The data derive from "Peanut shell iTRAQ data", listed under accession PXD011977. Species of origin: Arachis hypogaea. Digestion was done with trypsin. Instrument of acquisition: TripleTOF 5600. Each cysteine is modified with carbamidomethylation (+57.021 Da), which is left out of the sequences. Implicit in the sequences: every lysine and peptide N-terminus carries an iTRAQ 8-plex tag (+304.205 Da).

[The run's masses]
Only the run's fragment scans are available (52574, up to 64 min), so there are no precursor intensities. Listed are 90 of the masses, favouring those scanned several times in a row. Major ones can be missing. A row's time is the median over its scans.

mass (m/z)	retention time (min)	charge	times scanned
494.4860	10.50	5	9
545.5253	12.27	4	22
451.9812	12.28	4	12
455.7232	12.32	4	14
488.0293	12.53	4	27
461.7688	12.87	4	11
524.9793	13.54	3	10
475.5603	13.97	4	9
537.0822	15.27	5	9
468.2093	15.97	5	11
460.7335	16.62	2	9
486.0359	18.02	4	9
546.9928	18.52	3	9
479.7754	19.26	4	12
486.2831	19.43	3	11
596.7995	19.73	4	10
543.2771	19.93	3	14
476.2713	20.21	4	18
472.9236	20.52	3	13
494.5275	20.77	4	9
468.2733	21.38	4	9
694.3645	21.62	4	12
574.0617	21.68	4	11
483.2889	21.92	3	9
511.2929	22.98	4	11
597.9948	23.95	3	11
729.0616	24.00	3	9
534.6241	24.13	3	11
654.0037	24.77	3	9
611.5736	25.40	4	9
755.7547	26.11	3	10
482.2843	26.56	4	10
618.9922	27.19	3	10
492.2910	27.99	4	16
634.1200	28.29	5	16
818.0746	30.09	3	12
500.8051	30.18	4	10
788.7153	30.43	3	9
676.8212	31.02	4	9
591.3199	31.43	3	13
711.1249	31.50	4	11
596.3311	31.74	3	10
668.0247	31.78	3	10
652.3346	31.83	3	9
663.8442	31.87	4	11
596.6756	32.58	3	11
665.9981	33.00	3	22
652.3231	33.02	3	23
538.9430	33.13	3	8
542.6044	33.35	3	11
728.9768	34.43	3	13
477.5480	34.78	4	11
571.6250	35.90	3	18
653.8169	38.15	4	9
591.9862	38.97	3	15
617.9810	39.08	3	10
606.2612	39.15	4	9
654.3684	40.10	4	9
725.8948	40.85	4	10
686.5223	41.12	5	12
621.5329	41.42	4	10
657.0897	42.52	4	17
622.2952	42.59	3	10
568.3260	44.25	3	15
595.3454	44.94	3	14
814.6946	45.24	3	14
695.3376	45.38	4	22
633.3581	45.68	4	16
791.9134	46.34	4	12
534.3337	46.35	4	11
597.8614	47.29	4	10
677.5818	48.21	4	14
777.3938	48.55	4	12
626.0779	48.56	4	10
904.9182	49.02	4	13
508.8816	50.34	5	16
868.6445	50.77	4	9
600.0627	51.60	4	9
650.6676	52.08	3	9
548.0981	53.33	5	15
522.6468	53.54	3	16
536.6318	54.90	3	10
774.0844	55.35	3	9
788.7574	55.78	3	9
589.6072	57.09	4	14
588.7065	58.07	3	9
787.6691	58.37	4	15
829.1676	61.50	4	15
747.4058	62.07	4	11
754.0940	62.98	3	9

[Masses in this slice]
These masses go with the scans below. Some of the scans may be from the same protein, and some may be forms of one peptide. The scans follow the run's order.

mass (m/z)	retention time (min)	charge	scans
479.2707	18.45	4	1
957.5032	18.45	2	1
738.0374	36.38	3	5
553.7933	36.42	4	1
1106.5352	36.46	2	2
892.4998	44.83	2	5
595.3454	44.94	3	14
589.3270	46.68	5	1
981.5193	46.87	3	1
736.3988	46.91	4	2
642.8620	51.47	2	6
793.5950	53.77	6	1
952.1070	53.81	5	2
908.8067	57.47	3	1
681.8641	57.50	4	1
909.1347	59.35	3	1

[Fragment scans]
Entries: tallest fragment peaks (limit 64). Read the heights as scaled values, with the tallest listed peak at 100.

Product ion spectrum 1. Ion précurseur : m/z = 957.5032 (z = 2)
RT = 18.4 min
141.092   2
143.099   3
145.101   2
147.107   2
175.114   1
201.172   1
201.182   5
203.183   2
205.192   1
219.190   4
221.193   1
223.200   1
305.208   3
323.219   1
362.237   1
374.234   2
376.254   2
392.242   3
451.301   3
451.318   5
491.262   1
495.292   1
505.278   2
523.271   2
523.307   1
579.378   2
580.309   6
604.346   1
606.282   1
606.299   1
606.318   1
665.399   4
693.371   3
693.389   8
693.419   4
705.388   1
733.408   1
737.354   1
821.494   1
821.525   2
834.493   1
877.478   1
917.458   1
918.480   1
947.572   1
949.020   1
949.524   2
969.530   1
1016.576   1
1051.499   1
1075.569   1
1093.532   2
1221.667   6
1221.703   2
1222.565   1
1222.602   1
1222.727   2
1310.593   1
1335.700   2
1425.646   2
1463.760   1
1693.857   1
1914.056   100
Identified fragments: 392.242 b1, 451.318 y1, 495.292 a2, 505.278 b2-H2O, 579.378 y2, 580.309 b3, 665.399 a4, 693.389 b4, 821.494 y4, 949.020 precursor-NH3 2+, 949.524 precursor-NH3 2+ isotope, 1093.532 b8, 1221.667 y8, 1222.602 b9, 1335.700 b10, 1463.760 b11, 1914.056 precursor
Assignment: SMGLPTSDELQK (99%)
Protein: CS domain-containing protein (Ahy_A08g038016, A0A445BSD7)

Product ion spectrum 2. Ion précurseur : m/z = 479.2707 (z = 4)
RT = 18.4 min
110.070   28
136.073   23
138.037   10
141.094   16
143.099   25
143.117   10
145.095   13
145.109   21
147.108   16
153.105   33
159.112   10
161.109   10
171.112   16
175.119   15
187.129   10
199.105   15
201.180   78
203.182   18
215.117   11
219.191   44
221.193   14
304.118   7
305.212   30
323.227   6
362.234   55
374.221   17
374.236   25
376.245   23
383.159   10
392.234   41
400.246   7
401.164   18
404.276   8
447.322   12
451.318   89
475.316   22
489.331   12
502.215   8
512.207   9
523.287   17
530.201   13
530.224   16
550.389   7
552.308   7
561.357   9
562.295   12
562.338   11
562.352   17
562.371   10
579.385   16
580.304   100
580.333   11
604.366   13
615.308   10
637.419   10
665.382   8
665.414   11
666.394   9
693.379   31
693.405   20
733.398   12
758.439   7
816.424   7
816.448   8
The same neutral mass as scan 1, at another charge and at about the same time. Recurring here: scan 1's b3, b4, y1 and y2.
Identified fragments: 305.212 cleaved tag, 401.164 int(PTSD), 451.318 y1, 523.287 b2, 552.308 a3, 562.295 b3-H2O, 562.352 y2-NH3, 579.385 y2, 580.304 b3, 693.379 b4
Assignment: SMGLPTSDELQK (90%)
Protein: CS domain-containing protein (Ahy_A08g038016, A0A445BSD7)

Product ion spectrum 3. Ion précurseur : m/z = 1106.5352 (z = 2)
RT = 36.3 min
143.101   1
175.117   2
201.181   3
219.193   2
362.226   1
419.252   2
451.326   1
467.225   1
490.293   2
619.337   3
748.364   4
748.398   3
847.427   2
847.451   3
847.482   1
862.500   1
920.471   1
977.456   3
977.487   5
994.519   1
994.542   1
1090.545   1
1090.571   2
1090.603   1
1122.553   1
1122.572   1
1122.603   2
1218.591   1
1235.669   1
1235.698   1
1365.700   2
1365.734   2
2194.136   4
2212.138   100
Identified fragments: 175.117 y1, 419.252 b2, 467.225 y3, 490.293 b3, 619.337 b4, 748.364 b5, 847.451 b6, 977.456 y8, 994.519 b7, 1090.545 y9, 1122.572 b8, 1218.591 y10, 1235.669 b9, 1365.700 y11
Assignment: GGAEEVFQLGPLNEYER (99%)
Protein: Malate dehydrogenase (MDH, T2B995)

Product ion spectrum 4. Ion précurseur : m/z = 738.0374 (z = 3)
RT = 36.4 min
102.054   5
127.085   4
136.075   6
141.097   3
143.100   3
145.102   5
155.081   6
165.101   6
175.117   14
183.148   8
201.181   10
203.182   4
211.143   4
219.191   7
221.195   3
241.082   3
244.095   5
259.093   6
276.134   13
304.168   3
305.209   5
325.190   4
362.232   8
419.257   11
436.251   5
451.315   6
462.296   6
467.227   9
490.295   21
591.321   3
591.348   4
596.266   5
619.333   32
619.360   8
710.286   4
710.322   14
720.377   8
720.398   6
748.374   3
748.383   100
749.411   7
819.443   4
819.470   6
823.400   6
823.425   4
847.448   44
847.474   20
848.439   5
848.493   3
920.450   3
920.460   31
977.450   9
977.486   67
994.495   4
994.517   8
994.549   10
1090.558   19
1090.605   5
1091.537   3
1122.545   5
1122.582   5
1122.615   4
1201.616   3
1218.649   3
Same neutral mass as scan 3, at another charge and at about the same time. Shared peaks include that scan's b4, b5, b6, b7, b8, y1, y3 and y9.
Identified fragments: 127.085 int(GP-CO), 136.075 Y immonium, 155.081 int(GP), 175.117 y1, 183.148 int(PL-CO), 211.143 int(PL), 241.082 int(EE-H2O), 244.095 int(NE), 259.093 int(EE), 276.134 int(FQ), 325.190 int(PLN), 362.232 b1, 419.257 b2, 462.296 a3, 467.227 y3, 490.295 b3, 596.266 y4, 619.333 b4, 710.322 y5, 748.374 b5, 823.400 y6, 847.448 b6, 920.450 y7, 977.486 y8, 994.517 b7, 1090.558 y9, 1122.582 b8, 1218.649 b9-NH3
Assignment: GGAEEVFQLGPLNEYER (99%)
Protein: Malate dehydrogenase (MDH, T2B995)

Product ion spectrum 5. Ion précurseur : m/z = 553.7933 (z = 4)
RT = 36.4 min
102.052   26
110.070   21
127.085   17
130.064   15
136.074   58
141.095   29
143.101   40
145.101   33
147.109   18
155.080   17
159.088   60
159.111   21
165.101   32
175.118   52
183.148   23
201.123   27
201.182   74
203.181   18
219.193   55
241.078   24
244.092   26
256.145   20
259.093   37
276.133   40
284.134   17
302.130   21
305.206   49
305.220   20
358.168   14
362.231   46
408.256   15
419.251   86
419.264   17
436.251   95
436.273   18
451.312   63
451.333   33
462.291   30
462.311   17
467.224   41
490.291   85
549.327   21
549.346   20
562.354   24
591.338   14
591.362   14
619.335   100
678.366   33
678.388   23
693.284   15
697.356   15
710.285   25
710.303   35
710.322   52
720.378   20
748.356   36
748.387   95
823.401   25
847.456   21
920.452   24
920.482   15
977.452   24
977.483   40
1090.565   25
The same neutral mass as scan 4, in a different charge state and at about the same time. The peaks in common include scan 4's b5, b6, y1, y3, y6, y7, y8 and y9.
Identified fragments: 136.074 Y immonium, 175.118 y1, 362.231 b1, 419.251 b2, 462.291 a3, 467.224 y3, 490.291 b3, 591.338 a4, 619.335 b4, 693.284 y5-NH3, 710.303 y5, 748.387 b5, 823.401 y6, 847.456 b6, 920.452 y7, 977.483 y8, 1090.565 y9
Assignment: GGAEEVFQLGPLNEYER (99%)
Protein: Malate dehydrogenase (MDH, T2B995)

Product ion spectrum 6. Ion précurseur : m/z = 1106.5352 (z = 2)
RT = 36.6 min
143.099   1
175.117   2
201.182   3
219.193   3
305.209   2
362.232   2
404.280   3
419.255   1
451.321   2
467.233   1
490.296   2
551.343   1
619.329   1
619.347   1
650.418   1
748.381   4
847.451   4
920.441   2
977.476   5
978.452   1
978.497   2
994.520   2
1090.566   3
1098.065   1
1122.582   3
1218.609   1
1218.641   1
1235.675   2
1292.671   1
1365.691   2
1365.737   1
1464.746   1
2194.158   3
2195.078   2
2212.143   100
Same precursor as scan 3 and at about the same time. Recurring here: that scan's b8, b9, y1, y3, y8, y9, y10 and y11.
Identified fragments: 175.117 y1, 362.232 b1, 419.255 b2, 467.233 y3, 490.296 b3, 619.329 b4, 748.381 b5, 847.451 b6, 920.441 y7, 977.476 y8, 994.520 b7, 1090.566 y9, 1098.065 precursor-NH3 2+, 1122.582 b8, 1218.609 y10, 1218.641 b9-NH3, 1235.675 b9, 1292.671 b10, 1365.691 y11, 1464.746 y12, 2212.143 precursor
Assignment: GGAEEVFQLGPLNEYER (99%)
Protein: Malate dehydrogenase (MDH, T2B995)

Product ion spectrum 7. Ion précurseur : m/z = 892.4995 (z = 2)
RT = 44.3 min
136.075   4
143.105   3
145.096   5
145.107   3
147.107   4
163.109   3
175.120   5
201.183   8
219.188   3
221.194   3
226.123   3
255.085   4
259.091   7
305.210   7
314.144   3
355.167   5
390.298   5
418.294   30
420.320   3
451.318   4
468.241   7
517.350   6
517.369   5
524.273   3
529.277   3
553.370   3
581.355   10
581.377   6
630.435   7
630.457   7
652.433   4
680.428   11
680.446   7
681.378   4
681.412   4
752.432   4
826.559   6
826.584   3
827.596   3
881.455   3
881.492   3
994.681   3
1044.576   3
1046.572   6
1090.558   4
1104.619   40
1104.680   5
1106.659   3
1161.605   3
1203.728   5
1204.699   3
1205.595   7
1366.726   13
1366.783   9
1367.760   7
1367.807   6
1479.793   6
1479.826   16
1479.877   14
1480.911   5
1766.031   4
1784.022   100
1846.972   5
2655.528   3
Identified fragments: 136.075 Y immonium, 175.120 y1, 305.210 cleaved tag, 390.298 a1, 418.294 b1, 468.241 int(PQEL), 524.273 y4, 553.370 a2, 581.355 b2, 652.433 a3, 680.428 b3, 1104.619 y9, 1366.726 y11, 1784.022 precursor
Assignment: LYVPQELISVYR (90%)
Protein: pyridoxal kinase (Ahy_A06g028685, A0A445CRE7)

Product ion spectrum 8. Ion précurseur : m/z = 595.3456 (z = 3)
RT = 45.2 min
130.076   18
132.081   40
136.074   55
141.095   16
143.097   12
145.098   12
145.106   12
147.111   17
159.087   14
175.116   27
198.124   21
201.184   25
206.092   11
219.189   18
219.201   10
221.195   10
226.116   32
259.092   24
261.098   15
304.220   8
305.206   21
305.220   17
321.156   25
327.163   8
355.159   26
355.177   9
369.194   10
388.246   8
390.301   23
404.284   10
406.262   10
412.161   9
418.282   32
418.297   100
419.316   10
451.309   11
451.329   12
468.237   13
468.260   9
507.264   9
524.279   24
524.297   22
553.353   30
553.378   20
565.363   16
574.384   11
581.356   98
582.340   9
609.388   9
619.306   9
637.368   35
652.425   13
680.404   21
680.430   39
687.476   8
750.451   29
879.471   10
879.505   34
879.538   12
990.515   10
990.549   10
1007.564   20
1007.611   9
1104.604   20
Same neutral mass as scan 7, in a different charge state. The peaks in common include scan 7's b1, b2, b3, y1, y4 and y9.
Identified fragments: 136.074 Y immonium, 175.116 y1, 321.156 y2-NH3, 355.159 int(PQE), 390.301 a1, 418.297 b1, 507.264 y4-NH3, 524.279 y4, 581.356 b2, 637.368 y5, 652.425 a3, 680.430 b3, 750.451 y6, 879.505 y7, 990.515 y8-NH3, 1007.564 y8, 1104.604 y9
Assignment: LYVPQELISVYR (99%)
Protein: pyridoxal kinase (Ahy_A06g028685, A0A445CRE7)

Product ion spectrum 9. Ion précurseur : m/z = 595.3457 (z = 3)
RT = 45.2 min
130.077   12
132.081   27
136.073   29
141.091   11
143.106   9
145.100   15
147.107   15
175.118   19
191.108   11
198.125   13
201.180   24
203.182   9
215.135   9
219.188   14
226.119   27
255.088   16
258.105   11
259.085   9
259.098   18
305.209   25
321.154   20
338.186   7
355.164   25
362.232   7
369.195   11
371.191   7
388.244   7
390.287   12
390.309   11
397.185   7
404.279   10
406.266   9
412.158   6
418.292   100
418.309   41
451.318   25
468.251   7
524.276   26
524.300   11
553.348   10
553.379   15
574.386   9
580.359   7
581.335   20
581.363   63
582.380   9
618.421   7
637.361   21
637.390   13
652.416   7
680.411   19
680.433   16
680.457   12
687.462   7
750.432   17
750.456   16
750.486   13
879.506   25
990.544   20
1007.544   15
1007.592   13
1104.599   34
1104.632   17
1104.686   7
The same precursor as scan 8 and at about the same time. Recurring here: scan 8's b3, y1, y4, y5, y6, y7, y8 and y9.
Identified fragments: 136.073 Y immonium, 175.118 y1, 305.209 cleaved tag, 321.154 y2-NH3, 338.186 y2, 371.191 int(QEL), 390.309 a1, 418.292 b1, 524.276 y4, 581.363 b2, 637.361 y5, 680.433 b3, 750.456 y6, 879.506 y7, 990.544 y8-NH3, 1007.544 y8, 1104.599 y9
Assignment: LYVPQELISVYR (99%)
Protein: pyridoxal kinase (Ahy_A06g028685, A0A445CRE7)

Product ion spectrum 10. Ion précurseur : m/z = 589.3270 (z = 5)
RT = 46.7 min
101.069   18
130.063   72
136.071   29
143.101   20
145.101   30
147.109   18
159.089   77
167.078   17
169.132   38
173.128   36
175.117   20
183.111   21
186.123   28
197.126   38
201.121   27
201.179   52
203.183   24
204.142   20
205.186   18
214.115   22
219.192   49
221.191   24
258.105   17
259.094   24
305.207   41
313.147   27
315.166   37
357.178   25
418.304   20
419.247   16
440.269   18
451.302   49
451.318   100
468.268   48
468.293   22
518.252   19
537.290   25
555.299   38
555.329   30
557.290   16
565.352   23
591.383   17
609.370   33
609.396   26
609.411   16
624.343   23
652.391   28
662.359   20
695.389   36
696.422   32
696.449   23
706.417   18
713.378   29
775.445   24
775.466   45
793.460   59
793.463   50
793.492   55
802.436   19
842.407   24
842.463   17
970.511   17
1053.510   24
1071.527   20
Identified fragments: 101.069 Q immonium, 159.089 W immonium, 315.166 int(TVN), 357.178 int(QEV), 451.318 y1, 468.268 b1, 537.290 b2-H2O, 555.299 b2, 591.383 y3-H2O, 609.396 y3, 696.422 y4, 713.378 a3, 775.466 y5-H2O, 793.463 y5, 970.511 b5, 1053.510 b6-H2O, 1071.527 b6
Assignment: YSWTQTLQEVTVNVPVPSGTK (90%)
Protein: CS domain-containing protein (Ahy_A08g038016, A0A445BSD7)

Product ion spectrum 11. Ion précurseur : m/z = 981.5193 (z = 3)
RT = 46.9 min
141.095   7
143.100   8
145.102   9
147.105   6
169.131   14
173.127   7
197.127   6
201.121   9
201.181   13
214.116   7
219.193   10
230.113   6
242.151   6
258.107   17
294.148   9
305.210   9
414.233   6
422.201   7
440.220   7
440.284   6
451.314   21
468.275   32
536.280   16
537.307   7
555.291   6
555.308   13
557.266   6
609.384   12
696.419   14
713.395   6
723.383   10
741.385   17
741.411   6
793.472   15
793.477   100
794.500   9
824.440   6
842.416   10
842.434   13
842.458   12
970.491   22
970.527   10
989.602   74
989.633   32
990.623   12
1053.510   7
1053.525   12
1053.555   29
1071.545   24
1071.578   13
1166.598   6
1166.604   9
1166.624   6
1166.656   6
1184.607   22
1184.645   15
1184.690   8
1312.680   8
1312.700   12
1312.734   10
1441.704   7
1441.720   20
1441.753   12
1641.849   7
Same neutral mass as scan 10, in a different charge state and at about the same time. The peaks in common include that scan's b1, b2, b5, b6, y1, y3, y4 and y5.
Identified fragments: 173.127 int(VT-CO), 197.127 int(VP), 201.121 int(VT), 214.116 int(VN), 230.113 int(TQ), 242.151 int(LQ), 258.107 int(QE), 305.210 cleaved tag, 414.233 int(VTVN), 440.284 a1, 451.314 y1, 468.275 b1, 555.308 b2, 609.384 y3, 696.419 y4, 713.395 a3, 723.383 b3-H2O, 741.385 b3, 793.472 y5, 842.434 b4, 970.491 b5, 989.602 y7, 1053.525 b6-H2O, 1071.545 b6, 1166.624 b7-H2O, 1184.607 b7, 1184.690 y9-H2O, 1312.680 b8, 1441.720 b9, 1641.849 b11
Assignment: YSWTQTLQEVTVNVPVPSGTK (99%)
Protein: CS domain-containing protein (Ahy_A08g038016, A0A445BSD7)

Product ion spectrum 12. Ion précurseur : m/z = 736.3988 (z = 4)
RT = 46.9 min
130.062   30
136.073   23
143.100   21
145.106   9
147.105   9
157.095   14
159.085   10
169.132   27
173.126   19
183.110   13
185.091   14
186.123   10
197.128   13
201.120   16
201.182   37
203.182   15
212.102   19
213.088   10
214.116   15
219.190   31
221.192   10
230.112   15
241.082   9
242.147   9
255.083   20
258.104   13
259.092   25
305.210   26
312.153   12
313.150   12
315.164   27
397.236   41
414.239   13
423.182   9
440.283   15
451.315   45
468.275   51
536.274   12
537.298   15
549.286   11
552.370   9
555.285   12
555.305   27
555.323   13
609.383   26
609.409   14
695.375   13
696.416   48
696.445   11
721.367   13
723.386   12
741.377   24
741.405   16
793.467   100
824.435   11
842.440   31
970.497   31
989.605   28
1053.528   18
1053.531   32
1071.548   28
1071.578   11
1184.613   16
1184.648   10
Same neutral mass as scan 11, in a different charge state and at about the same time. The peaks in common include scan 11's b5, b6, b7, y1, y3, y4, y5 and y7.
Identified fragments: 136.073 Y immonium, 157.095 int(PS-CO), 169.132 int(VP-CO), 185.091 int(PS), 186.123 int(VN-CO), 197.128 int(VP), 212.102 int(TQ-H2O), 214.116 int(VN), 230.112 int(TQ), 242.147 int(LQ), 305.210 cleaved tag, 315.164 int(TVN), 397.236 y5 2+, 440.283 a1, 451.315 y1, 468.275 b1, 537.298 b2-H2O, 552.370 y2, 555.305 b2, 609.383 y3, 696.416 y4, 723.386 b3-H2O, 741.377 b3, 793.467 y5, 824.435 b4-H2O, 842.440 b4, 970.497 b5, 989.605 y7, 1053.531 b6-H2O, 1071.548 b6, 1184.613 b7
Assignment: YSWTQTLQEVTVNVPVPSGTK (99%)
Protein: CS domain-containing protein (Ahy_A08g038016, A0A445BSD7)

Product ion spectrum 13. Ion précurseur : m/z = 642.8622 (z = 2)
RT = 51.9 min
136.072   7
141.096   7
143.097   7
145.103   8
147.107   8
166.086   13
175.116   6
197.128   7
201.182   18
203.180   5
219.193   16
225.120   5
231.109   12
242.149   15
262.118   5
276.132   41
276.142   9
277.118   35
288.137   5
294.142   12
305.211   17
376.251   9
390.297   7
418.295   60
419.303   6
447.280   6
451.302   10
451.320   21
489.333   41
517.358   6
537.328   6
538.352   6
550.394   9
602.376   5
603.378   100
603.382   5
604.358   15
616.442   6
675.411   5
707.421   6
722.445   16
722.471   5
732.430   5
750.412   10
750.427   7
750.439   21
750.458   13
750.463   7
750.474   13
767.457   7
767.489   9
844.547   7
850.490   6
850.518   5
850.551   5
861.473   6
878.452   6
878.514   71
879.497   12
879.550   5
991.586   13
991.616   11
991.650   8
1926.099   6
Identified fragments: none made
Assignment: no peptide assigned

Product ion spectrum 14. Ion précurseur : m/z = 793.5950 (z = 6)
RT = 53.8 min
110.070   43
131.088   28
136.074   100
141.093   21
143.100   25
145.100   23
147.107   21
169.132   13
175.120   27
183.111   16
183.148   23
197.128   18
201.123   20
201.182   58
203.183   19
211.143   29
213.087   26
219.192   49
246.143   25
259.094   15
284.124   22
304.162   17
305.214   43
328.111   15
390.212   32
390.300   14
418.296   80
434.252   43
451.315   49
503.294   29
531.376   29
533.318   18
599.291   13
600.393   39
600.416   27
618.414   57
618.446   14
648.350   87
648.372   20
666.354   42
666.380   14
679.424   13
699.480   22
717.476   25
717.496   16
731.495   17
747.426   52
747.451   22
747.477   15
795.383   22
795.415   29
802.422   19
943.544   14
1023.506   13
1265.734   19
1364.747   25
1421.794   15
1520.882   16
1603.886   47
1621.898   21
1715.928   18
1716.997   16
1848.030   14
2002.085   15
Identified fragments: 110.070 H immonium, 136.074 Y immonium, 175.120 y1, 305.214 cleaved tag, 390.212 y3, 434.252 b1, 503.294 y4, 533.318 b2, 648.350 b3, 666.354 y5, 747.426 b4, 795.415 y6, 943.544 b6, 1023.506 y8, 1364.747 b11, 1421.794 b12, 1603.886 b14-H2O, 1621.898 b14, 1716.997 b28 2+, 1848.030 b16
Assignment: EVDVPVVGGHAGVTILPLLSQVKPPSSFTAEEVEYLTNR (90%)
Protein: Malate dehydrogenase (MDH, T2B995)

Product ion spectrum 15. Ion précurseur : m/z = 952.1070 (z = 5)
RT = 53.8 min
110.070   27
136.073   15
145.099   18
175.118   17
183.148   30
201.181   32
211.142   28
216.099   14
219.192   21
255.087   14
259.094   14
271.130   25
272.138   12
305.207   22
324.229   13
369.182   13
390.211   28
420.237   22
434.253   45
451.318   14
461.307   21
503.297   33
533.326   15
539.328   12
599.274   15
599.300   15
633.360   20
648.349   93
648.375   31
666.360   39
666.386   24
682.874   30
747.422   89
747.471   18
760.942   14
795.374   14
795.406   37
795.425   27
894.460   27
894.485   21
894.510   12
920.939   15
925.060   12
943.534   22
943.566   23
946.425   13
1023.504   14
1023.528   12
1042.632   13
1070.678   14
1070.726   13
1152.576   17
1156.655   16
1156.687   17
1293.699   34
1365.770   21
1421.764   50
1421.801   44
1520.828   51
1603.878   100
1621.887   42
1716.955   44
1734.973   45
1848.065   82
The same neutral mass as scan 14, in a different charge state and at about the same time. The peaks in common include that scan's b14, b16, y1, y3, y4, y5, y6 and y8.
Identified fragments: 110.070 H immonium, 136.073 Y immonium, 175.118 y1, 216.099 int(SQ), 259.094 int(EE), 272.138 y2-NH3, 324.229 int(ILP), 390.211 y3, 434.253 b1, 503.297 y4, 533.326 b2, 648.349 b3, 666.360 y5, 682.874 b11 2+, 747.422 b4, 747.471 int(SQVK), 795.406 y6, 894.460 y7, 943.534 b6, 1023.504 y8, 1152.576 y9, 1156.655 b9, 1293.699 b10, 1421.764 b12, 1520.828 b13, 1603.878 b14-H2O, 1621.887 b14, 1716.955 b15-H2O, 1734.973 b15, 1848.065 b16
Assignment: EVDVPVVGGHAGVTILPLLSQVKPPSSFTAEEVEYLTNR (99%)
Protein: Malate dehydrogenase (MDH, T2B995)

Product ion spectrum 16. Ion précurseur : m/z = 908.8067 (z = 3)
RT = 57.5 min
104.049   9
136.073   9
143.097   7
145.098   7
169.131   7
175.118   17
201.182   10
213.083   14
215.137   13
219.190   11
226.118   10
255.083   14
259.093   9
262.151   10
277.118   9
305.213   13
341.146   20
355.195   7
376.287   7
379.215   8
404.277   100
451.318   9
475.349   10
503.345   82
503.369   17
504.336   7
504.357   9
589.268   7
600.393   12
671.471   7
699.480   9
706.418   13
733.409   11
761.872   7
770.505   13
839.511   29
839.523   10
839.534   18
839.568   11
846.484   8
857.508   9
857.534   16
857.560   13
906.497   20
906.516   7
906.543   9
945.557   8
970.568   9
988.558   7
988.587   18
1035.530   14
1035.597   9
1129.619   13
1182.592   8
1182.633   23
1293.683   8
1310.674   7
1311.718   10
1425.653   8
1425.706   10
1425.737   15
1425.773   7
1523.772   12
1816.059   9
Identified fragments: 104.049 M immonium, 175.118 y1, 213.083 int(PN(+0.98)), 215.137 int(LT), 277.118 int(FE), 305.213 cleaved tag, 341.146 int(PN(+0.98)Q), 355.195 int(PVAS), 376.287 a1, 379.215 y3, 404.277 b1, 475.349 a2, 503.345 b2, 600.393 b3, 671.471 a4, 699.480 b4, 706.418 y6, 761.872 y13 2+, 770.505 b5, 839.534 b6-H2O, 857.534 b6, 906.497 y8, 970.568 b7-H2O, 988.587 b7, 1035.530 y9, 1182.633 y10, 1310.674 y11, 1425.706 y12
Assignment: VVPVASMLTPN(+0.98)QFEAELLTGFR (40%); alternatively something unlisted (60%)
Protein: pyridoxal kinase (Ahy_A06g028685, A0A445CRE7), if the peptide is right

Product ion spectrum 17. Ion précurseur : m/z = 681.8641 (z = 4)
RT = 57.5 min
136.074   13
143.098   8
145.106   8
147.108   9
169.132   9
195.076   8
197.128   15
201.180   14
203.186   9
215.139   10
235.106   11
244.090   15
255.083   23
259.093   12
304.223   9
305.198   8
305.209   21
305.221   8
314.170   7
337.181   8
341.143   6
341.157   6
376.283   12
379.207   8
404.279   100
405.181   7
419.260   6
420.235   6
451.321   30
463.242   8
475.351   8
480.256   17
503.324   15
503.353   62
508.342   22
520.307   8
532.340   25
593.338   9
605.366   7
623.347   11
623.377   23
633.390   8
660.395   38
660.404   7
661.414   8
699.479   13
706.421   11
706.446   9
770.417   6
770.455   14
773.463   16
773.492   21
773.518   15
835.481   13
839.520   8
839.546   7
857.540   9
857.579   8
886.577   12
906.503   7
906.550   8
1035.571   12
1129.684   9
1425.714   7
Identified fragments: 314.170 int(AEL), 376.283 a1, 379.207 y3, 404.279 b1, 475.351 a2, 480.256 y4, 503.353 b2, 593.338 y5, 699.479 b4, 706.421 y6, 835.481 y7, 839.520 b6-H2O, 857.540 b6, 906.503 y8
Assignment: VVPVASMLTPNQFEAELLTGFR isolated at M+1 (40%); alternatively VVPVASMLTPN(+0.98)QFEAELLTGFR (40%); alternatively VVPVASMLTPNQ(+0.98)FEAELLTGFR (10%)
Protein: pyridoxal kinase (Ahy_A06g028685, A0A445CRE7)

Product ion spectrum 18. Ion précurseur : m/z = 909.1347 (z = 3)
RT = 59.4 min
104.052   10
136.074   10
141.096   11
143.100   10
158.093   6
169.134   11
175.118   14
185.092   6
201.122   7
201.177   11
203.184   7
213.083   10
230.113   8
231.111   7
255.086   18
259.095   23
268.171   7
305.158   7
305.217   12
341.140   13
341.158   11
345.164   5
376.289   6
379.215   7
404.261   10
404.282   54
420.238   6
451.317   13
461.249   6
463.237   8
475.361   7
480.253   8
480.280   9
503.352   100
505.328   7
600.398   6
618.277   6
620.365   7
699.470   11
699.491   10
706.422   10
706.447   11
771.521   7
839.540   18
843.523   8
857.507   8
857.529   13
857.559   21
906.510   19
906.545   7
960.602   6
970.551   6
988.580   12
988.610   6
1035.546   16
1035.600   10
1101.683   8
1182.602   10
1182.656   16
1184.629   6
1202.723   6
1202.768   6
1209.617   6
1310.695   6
Identified fragments: 104.052 M immonium, 158.093 y1-NH3, 175.118 y1, 305.158 y2-NH3, 376.289 a1, 379.215 y3, 404.282 b1, 463.237 y4-NH3, 475.361 a2, 480.253 y4, 503.352 b2, 600.398 b3, 699.470 b4, 706.422 y6, 839.540 b6-H2O, 857.529 b6, 906.510 y8, 970.551 b7-H2O, 988.580 b7, 1035.546 y9, 1101.683 b8, 1182.602 y10, 1202.723 b9, 1310.695 y11
Assignment: VVPVASMLTPN(+0.98)QFEAELLTGFR isolated at M+1 (75%); alternatively VVPVASMLTPNQ(+0.98)FEAELLTGFR isolated at M+1 (5%); alternatively VVPVASMLTPN(+0.98)Q(+0.98)FEAELLTGFR (5%)
Protein: pyridoxal kinase (Ahy_A06g028685, A0A445CRE7)

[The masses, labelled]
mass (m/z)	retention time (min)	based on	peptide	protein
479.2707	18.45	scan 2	SMGLPTSDELQK	CS domain-containing protein (A0A445BSD7)
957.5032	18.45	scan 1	SMGLPTSDELQK	CS domain-containing protein (A0A445BSD7)
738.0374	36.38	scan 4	GGAEEVFQLGPLNEYER	MDH
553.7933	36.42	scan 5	GGAEEVFQLGPLNEYER	MDH
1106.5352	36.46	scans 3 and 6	GGAEEVFQLGPLNEYER	MDH
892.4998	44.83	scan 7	LYVPQELISVYR	pyridoxal kinase (A0A445CRE7)
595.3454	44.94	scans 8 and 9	LYVPQELISVYR	pyridoxal kinase (A0A445CRE7)
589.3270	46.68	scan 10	YSWTQTLQEVTVNVPVPSGTK	CS domain-containing protein (A0A445BSD7)
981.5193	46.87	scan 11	YSWTQTLQEVTVNVPVPSGTK	CS domain-containing protein (A0A445BSD7)
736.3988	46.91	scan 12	YSWTQTLQEVTVNVPVPSGTK	CS domain-containing protein (A0A445BSD7)
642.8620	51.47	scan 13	not assigned	-
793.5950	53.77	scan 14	EVDVPVVGGHAGVTILPLLSQVKPPSSFTAEEVEYLTNR	MDH
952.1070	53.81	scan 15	EVDVPVVGGHAGVTILPLLSQVKPPSSFTAEEVEYLTNR	MDH
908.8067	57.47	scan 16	VVPVASMLTPN(+0.98)QFEAELLTGFR (only a guess)	pyridoxal kinase (A0A445CRE7), if the peptide is right
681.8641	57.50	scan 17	VVPVASMLTPNQFEAELLTGFR isolated at M+1 (uncertain)	pyridoxal kinase (A0A445CRE7)
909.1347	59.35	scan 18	VVPVASMLTPN(+0.98)QFEAELLTGFR isolated at M+1 (uncertain)	pyridoxal kinase (A0A445CRE7)

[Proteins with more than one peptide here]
- Scans 1, 2, 10, 11 and 12: 2 peptides of CS domain-containing protein (Ahy_A08g038016, A0A445BSD7). These scans cover residues 143-163 and 267-278 of its 300 residues.
- Scans 3, 4, 5, 6, 14 and 15: 2 peptides of Malate dehydrogenase (MDH, T2B995). These scans cover residues 211-249 and 317-333 of its 356 residues.
- Scans 7, 8, 9, 17 and 18: 2 peptides of pyridoxal kinase (Ahy_A06g028685, A0A445CRE7). These scans cover residues 132-143 and 146-167 of its 308 residues. Scan 16 may belong here too.